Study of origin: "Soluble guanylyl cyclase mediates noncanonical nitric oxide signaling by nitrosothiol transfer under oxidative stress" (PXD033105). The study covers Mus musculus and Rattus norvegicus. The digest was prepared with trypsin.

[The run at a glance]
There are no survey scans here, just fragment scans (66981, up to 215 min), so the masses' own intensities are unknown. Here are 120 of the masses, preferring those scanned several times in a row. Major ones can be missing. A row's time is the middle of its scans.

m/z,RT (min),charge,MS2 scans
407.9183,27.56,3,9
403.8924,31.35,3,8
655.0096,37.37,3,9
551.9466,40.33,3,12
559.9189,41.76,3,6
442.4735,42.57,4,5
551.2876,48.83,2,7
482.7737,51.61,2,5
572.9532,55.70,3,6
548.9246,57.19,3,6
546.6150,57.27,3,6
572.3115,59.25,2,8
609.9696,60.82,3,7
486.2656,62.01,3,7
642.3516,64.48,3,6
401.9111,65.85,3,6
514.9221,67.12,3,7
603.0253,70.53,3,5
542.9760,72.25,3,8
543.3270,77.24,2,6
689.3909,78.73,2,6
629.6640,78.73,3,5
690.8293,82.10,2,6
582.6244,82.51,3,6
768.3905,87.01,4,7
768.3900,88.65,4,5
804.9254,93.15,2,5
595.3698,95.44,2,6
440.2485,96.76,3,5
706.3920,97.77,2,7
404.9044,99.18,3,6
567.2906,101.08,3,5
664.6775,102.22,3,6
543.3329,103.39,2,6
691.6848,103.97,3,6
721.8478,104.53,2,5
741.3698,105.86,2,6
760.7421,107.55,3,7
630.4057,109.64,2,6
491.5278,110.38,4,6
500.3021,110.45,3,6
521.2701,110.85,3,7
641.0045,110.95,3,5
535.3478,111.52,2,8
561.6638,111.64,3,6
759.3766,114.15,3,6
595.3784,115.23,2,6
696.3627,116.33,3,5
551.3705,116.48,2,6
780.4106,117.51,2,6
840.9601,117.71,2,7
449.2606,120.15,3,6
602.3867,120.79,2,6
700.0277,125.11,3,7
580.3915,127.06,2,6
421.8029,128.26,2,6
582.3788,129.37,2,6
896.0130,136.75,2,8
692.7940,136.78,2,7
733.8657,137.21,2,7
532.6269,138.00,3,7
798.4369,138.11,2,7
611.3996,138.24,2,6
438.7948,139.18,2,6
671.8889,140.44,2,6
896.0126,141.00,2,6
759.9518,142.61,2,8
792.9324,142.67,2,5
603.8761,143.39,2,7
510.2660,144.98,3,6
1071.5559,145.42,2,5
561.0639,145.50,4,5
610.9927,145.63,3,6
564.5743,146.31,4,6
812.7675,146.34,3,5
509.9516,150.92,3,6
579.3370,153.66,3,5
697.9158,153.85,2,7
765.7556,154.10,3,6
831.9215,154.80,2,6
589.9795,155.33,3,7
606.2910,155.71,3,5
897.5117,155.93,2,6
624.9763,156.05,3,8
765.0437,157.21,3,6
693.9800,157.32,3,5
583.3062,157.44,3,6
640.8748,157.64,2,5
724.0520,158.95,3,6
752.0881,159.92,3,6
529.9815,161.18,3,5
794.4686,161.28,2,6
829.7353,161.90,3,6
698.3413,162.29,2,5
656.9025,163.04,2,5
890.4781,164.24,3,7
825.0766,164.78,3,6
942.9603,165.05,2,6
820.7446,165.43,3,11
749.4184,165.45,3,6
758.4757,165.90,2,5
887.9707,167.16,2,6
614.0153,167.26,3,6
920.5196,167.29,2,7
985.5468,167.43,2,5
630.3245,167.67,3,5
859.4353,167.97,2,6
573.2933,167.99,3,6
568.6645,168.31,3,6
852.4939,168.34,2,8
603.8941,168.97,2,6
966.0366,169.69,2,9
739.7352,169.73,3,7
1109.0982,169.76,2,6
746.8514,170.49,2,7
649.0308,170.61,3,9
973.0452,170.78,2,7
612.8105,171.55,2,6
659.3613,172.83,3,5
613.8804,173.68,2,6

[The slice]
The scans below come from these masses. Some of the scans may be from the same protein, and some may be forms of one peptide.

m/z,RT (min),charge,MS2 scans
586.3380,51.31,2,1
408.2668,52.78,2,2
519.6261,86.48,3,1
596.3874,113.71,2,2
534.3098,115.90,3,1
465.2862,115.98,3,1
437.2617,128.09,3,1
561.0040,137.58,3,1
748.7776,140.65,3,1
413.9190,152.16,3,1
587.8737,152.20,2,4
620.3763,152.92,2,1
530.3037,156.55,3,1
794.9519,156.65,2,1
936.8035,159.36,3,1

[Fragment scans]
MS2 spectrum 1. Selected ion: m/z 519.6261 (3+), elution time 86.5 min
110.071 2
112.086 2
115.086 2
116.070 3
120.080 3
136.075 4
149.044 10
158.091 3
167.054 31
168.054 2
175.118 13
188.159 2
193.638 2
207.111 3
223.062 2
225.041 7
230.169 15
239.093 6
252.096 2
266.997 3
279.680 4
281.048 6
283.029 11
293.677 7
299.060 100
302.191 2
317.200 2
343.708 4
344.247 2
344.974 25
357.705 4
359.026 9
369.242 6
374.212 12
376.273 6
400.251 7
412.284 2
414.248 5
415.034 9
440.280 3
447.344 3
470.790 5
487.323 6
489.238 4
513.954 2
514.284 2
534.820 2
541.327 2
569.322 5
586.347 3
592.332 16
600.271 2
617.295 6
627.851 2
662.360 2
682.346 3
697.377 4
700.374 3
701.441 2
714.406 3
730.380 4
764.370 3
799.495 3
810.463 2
Top candidate: (+229.16)-RAEQLLQDAQR
Assignment confidence: 0.99
From: Laminin subunit beta-2 (Lamb2, P15800, Rattus norvegicus)
Annotated peaks: 112.09: R-NH3 immonium, 158.09: y1-NH3, 175.12: y1, 193.64: b1^2, 230.17: intact tag, 293.68: b3^2, 357.71: b4^2, 374.21: y3, 414.25: b5^2, 440.28: b2-NH3, 470.79: b6^2, 489.24: y4, 513.95: precursor-NH3^3, 514.28: precursor-NH3^3 13C, 534.82: b7^2, 569.32: b3-NH3, 586.35: b3, 592.33: b8^2, 600.27: y5-NH3, 617.30: y5, 627.85: b9^2, 697.38: b4-NH3, 714.41: b4, 730.38: y6, 810.46: b5-NH3

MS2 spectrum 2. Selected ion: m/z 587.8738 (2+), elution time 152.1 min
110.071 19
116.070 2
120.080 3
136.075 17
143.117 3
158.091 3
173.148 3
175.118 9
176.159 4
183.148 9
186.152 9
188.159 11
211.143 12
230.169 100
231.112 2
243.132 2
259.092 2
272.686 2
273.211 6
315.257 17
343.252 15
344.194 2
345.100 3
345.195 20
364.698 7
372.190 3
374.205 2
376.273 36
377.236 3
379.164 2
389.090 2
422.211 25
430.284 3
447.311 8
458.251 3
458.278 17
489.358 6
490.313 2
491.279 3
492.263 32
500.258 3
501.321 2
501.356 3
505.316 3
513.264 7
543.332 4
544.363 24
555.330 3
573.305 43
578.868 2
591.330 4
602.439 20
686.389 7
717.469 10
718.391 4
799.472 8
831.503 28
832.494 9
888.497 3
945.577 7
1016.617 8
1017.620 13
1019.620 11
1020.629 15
Top candidate: not identified

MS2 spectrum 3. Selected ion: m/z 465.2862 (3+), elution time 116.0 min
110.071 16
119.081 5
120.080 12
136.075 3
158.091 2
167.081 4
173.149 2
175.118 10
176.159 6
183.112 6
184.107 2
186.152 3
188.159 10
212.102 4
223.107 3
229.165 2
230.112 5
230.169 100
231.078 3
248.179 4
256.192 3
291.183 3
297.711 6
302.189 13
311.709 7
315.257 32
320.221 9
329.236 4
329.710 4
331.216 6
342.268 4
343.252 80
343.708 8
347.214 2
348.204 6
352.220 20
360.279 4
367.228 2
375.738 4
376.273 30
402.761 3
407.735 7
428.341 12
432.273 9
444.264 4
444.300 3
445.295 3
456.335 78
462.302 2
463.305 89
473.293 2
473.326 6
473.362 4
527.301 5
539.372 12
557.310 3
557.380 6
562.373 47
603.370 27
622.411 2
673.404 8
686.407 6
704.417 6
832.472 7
Top candidate: (+229.16)-LIM(+15.99)TQVSK(+229.16)
Assignment confidence: 0.99
From: Glypican-3 (Gpc3, P13265, Rattus norvegicus)
Annotated peaks: 212.10: int TQ-H2O, 230.11: int TQ, 230.17: intact tag, 315.26: a1, 343.25: b1, 376.27: y1, 428.34: a2, 445.30: y2-H2O, 456.34: b2, 463.31: y2, 539.37: b3-CH4SO, 562.37: y3, 603.37: b3, 673.40: y4-NH3, 686.41: b4-H2O, 704.42: b4, 832.47: b5

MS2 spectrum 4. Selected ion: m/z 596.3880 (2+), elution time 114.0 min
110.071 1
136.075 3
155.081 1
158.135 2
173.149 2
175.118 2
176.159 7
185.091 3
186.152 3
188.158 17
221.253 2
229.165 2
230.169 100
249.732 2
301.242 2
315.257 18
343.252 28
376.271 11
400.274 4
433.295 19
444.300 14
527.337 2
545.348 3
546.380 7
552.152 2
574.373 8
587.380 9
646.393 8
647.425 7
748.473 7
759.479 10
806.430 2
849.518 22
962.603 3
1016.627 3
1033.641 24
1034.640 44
Top candidate: (+229.16)-LTTTIGK(+229.16)
Assignment confidence: 0.99
From: Glypican-3 (Gpc3, P13265, Rattus norvegicus)
Annotated peaks: 230.17: intact tag, 315.26: a1, 343.25: b1, 376.27: y1, 433.30: y2, 444.30: b2, 527.34: b3-H2O, 545.35: b3, 546.38: y3, 587.38: precursor-H2O^2, 646.39: b4, 647.43: y4, 748.47: y5, 759.48: b5, 849.52: y6

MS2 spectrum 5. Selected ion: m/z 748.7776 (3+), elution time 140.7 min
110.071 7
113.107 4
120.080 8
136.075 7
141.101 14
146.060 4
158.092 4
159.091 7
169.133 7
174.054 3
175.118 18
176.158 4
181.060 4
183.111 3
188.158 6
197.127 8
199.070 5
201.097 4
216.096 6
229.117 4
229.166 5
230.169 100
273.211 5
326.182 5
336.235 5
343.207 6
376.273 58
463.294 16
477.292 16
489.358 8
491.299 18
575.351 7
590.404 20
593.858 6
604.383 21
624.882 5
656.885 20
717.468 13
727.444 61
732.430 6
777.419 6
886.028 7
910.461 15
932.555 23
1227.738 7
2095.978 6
Top candidate: (+229.16)-M(+15.99)K(+229.16)GPEPVVSQIIDK(+229.16)
Assignment confidence: 0.90
From: Glypican-3 (Gpc3, P13265, Rattus norvegicus)
Annotated peaks: 230.17: intact tag, 376.27: y1, 491.30: y2, 604.38: y3, 656.89: b8^2, 717.47: y4, 727.44: precursor-CH4SO^3, 932.56: y6, 1227.74: y9

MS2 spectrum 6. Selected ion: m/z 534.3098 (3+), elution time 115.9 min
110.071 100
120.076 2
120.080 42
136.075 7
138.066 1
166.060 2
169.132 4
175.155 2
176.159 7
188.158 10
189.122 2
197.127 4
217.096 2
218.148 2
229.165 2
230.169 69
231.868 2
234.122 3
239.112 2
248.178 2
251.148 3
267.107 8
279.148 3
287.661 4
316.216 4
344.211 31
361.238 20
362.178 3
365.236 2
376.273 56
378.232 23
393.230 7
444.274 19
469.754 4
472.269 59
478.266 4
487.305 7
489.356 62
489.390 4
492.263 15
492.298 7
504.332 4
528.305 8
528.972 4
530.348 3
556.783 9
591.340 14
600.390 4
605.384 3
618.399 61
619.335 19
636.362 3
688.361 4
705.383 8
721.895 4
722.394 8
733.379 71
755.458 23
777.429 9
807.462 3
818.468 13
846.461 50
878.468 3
Top candidate: (+229.16)-NQFNLHELK(+229.16)
Assignment confidence: 0.99
From: Glypican-3 (Gpc3, P13265, Rattus norvegicus)
Annotated peaks: 110.07: H immonium, 120.08: F immonium, 230.17: intact tag, 239.11: int HE-CO, 251.15: int LH, 267.11: int HE, 316.22: a1, 344.21: b1, 376.27: y1, 378.23: y4^2, 444.27: a2, 472.27: b2, 489.36: y2, 492.26: b6^2, 528.31: precursor-H2O^3, 556.78: b7^2, 591.34: a3, 600.39: y3-H2O, 618.40: y3, 619.34: b3, 705.38: a4, 733.38: b4, 755.46: y4, 818.47: a5, 846.46: b5

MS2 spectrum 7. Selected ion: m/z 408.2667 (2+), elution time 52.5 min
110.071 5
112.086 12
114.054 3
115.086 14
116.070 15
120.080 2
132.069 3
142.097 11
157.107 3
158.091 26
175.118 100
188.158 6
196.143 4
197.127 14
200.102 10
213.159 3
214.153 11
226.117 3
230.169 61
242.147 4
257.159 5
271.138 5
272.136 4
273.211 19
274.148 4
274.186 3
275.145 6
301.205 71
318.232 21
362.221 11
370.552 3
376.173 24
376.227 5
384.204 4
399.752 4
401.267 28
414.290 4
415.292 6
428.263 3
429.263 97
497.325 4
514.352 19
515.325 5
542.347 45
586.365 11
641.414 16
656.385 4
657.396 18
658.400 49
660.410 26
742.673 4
Top candidate: unassigned

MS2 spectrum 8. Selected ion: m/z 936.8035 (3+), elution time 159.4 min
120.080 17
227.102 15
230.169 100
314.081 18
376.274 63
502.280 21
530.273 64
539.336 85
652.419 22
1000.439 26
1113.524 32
Top candidate: no confident match

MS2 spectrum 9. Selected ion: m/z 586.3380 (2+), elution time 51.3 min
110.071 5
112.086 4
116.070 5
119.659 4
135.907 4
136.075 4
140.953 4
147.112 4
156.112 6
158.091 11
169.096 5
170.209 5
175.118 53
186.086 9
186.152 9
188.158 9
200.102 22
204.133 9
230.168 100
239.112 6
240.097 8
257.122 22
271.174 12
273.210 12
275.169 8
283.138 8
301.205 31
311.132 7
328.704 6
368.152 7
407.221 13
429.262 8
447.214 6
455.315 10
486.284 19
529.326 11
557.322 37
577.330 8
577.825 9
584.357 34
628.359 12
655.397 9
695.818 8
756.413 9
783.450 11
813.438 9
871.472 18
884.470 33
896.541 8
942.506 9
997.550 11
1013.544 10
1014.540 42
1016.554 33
Top candidate: (+229.16)-AQGAAQGAIR
Assignment confidence: 0.99
From: Laminin subunit beta-2 (Lamb2, P15800, Rattus norvegicus)
Annotated peaks: 112.09: R-NH3 immonium, 158.09: y1-NH3, 175.12: y1, 200.10: int GAA, 230.17: intact tag, 257.12: int QGA, 271.17: y2-NH3, 273.21: a1, 301.21: b1, 429.26: b2, 486.28: b3, 529.33: a4, 557.32: b4, 577.33: precursor-H2O^2, 577.83: precursor-NH3^2, 628.36: b5, 756.41: b6, 813.44: b7, 871.47: y9, 884.47: b8, 997.55: b9

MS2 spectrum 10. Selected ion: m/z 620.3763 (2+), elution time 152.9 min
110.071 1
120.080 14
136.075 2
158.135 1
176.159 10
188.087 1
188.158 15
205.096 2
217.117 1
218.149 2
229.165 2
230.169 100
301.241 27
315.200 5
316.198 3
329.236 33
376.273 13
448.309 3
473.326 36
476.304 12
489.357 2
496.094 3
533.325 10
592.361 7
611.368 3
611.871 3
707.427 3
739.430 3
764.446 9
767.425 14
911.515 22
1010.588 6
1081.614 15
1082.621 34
Top candidate: (+229.16)-VFGSFPK(+229.16)
Assignment confidence: 0.99
From: Glypican-3 (Gpc3, P13265, Rattus norvegicus)
Annotated peaks: 120.08: F immonium, 205.10: int FG, 230.17: intact tag, 301.24: a1, 329.24: b1, 376.27: y1, 448.31: a2, 473.33: y2, 476.30: b2, 533.33: b3, 611.37: precursor-H2O^2, 611.87: precursor-H2O^2 13C, 707.43: y4, 739.43: a5, 764.45: y5, 767.43: b5, 911.52: y6

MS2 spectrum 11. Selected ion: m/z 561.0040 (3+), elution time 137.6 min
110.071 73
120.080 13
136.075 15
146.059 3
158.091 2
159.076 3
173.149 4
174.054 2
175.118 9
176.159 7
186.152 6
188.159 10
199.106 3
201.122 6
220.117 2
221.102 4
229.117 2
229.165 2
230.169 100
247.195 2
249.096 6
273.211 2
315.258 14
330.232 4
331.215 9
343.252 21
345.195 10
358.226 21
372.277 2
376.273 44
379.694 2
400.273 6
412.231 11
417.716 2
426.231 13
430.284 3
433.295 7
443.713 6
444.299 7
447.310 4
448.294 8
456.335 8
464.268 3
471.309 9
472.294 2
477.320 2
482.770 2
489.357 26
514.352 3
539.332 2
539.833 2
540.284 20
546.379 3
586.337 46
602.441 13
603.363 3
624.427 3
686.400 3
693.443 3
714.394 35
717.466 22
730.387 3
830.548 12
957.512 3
Top candidate: (+229.16)-QLDQHLDILK(+229.16)
Assignment confidence: 0.99
From: Laminin subunit beta-2 (Lamb2, P15800, Rattus norvegicus)
Annotated peaks: 110.07: H immonium, 201.12: int LD-CO, 229.12: int LD, 230.17: intact tag, 330.23: a1, 358.23: b1, 376.27: y1, 417.72: b5-NH3^2, 426.23: b5^2, 471.31: b2, 482.77: b6^2, 489.36: y2, 539.33: y7-H2O^2, 539.83: y7-H2O^2 13C, 540.28: b7^2, 586.34: b3, 602.44: y3, 686.40: a4, 714.39: b4, 717.47: y4, 830.55: y5

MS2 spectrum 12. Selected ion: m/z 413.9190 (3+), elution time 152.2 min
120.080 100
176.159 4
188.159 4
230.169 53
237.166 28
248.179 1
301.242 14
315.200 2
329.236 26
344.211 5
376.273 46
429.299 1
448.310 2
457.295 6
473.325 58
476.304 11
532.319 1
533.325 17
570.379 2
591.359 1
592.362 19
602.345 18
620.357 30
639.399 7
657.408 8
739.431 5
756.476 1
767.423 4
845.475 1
The same neutral mass as scan 10, at another charge. The peaks in common include that scan's b1, b2, b3, b5, y1 and y2.
Top candidate: (+229.16)-VFGSFPK(+229.16)
Assignment confidence: 0.99
From: Glypican-3 (Gpc3, P13265, Rattus norvegicus)
Annotated peaks: 120.08: F immonium, 230.17: intact tag, 237.17: y2^2, 301.24: a1, 329.24: b1, 376.27: y1, 448.31: a2, 473.33: y2, 476.30: b2, 533.33: b3, 592.36: a4, 602.35: b4-H2O, 620.36: b4, 739.43: a5, 767.42: b5

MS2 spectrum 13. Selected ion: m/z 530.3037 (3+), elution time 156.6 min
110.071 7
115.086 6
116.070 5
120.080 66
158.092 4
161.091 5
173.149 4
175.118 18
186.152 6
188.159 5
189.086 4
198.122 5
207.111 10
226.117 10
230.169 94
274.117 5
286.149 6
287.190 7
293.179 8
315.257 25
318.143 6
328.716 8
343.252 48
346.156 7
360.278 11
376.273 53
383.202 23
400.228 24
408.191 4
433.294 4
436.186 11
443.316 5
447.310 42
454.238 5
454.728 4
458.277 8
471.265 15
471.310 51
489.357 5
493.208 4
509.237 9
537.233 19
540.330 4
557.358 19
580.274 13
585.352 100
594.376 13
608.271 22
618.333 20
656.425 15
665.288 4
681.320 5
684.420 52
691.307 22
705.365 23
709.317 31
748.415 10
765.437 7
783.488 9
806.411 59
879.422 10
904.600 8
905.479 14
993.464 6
Top candidate: (+229.16)-IQNVVTSFAPQR
Assignment confidence: 0.99
From: Laminin subunit beta-2 (Lamb2, P15800, Rattus norvegicus)
Annotated peaks: 120.08: F immonium, 158.09: y1-NH3, 161.09: int TS-CO, 175.12: y1, 189.09: int TS, 198.12: int PQ-CO, 226.12: int PQ, 230.17: intact tag, 286.15: y2-NH3, 315.26: a1, 343.25: b1, 383.20: y3-NH3, 400.23: y3, 443.32: a2, 454.24: y4-NH3, 471.27: y4, 471.31: b2, 557.36: a3, 585.35: b3, 618.33: y5, 656.43: a4, 684.42: b4, 705.37: y6, 783.49: b5, 806.41: y7, 905.48: y8
Looks chimeric with: (+229.16)-GC(+45.99)TATLGNFAK(+229.16), 3+, precursor 529.62. Ions: 376.27: y1, 436.19: b2, 447.31: y2, 537.23: b3, 594.38: y3, 608.27: b4, 709.32: b5, 765.44: y5, 879.42: b7, 993.46: b8

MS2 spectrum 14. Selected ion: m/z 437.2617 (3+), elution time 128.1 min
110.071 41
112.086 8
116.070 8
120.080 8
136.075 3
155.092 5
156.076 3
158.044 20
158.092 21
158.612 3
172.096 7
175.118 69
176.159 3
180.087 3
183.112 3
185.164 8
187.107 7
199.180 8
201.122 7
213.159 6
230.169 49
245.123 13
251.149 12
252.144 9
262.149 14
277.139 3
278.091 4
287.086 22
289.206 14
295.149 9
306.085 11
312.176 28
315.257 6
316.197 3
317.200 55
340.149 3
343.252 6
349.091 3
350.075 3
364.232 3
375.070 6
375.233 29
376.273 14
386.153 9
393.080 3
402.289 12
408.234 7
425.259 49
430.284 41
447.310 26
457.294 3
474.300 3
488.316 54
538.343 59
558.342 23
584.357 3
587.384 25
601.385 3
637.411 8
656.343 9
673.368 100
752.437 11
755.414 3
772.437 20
Top candidate: (+229.16)-SLQDVLLHR
Assignment confidence: 0.99
From: Dual serine/threonine and tyrosine protein kinase (Dstyk, Q6XUX2, Rattus norvegicus)
Annotated peaks: 110.07: H immonium, 112.09: R-NH3 immonium, 158.09: y1-NH3, 175.12: y1, 185.16: int VL-CO, 213.16: int VL, 230.17: intact tag, 251.15: int LH, 289.21: a1, 295.15: y2-NH3, 312.18: y2, 317.20: b1, 364.23: int LLH, 402.29: a2, 408.23: y3-NH3, 425.26: y3, 430.28: b2, 538.34: y4, 558.34: b3, 637.41: y5, 656.34: b4-NH3, 673.37: b4, 752.44: y6, 755.41: b5-NH3, 772.44: b5

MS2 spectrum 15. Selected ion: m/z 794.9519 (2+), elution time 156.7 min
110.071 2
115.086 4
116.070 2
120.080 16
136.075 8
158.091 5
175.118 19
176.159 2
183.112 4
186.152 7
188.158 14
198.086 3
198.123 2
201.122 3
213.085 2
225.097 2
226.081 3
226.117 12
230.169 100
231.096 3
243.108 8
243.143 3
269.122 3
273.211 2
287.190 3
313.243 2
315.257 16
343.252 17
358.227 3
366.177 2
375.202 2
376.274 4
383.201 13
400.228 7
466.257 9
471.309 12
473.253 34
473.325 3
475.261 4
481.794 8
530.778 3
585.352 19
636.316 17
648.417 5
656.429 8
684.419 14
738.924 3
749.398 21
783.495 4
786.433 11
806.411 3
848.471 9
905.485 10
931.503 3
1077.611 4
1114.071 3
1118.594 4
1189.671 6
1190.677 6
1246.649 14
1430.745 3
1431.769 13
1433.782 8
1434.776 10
Same neutral mass as scan 13, in a different charge state and at about the same time. The peaks in common include scan 13's b2, b3, b4, b5, y1, y3, y7 and y8.
Top candidate: (+229.16)-IQNVVTSFAPQR
Assignment confidence: 0.99
From: Laminin subunit beta-2 (Lamb2, P15800, Rattus norvegicus)
Annotated peaks: 120.08: F immonium, 158.09: y1-NH3, 175.12: y1, 230.17: intact tag, 315.26: a1, 343.25: b1, 383.20: y3-NH3, 400.23: y3, 471.31: b2, 585.35: b3, 656.43: a4, 684.42: b4, 783.50: b5, 786.43: precursor-NH3^2, 806.41: y7, 905.49: y8, 1118.59: y10, 1189.67: b9, 1190.68: b9 13C, 1246.65: y11

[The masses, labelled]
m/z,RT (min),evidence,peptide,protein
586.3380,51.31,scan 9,(+229.16)-AQGAAQGAIR,Lamb2
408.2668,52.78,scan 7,unlabelled,-
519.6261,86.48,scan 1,(+229.16)-RAEQLLQDAQR,Lamb2
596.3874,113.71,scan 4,(+229.16)-LTTTIGK(+229.16),Gpc3
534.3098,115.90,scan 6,(+229.16)-NQFNLHELK(+229.16),Gpc3
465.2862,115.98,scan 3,(+229.16)-LIM(+15.99)TQVSK(+229.16),Gpc3
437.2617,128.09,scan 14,(+229.16)-SLQDVLLHR,Dstyk
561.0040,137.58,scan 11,(+229.16)-QLDQHLDILK(+229.16),Lamb2
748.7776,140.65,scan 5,(+229.16)-M(+15.99)K(+229.16)GPEPVVSQIIDK(+229.16),Gpc3
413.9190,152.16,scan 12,(+229.16)-VFGSFPK(+229.16),Gpc3
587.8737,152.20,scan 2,unlabelled,-
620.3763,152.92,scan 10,(+229.16)-VFGSFPK(+229.16),Gpc3
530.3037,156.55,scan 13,(+229.16)-IQNVVTSFAPQR,Lamb2
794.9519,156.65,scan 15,(+229.16)-IQNVVTSFAPQR,Lamb2
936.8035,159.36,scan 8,unlabelled,-

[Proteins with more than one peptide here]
- Scans 1, 9, 11, 13 and 15: 4 peptides of Laminin subunit beta-2 (Lamb2, P15800, Rattus norvegicus). These scans cover residues 111-122, 1316-1325, 1585-1595 and 1620-1629 of its 1801 residues.
- Scans 3, 4, 5, 6, 10 and 12: 5 peptides of Glypican-3 (Gpc3, P13265, Rattus norvegicus). These scans cover residues 206-220, 340-346 and 442-464 of its 597 residues.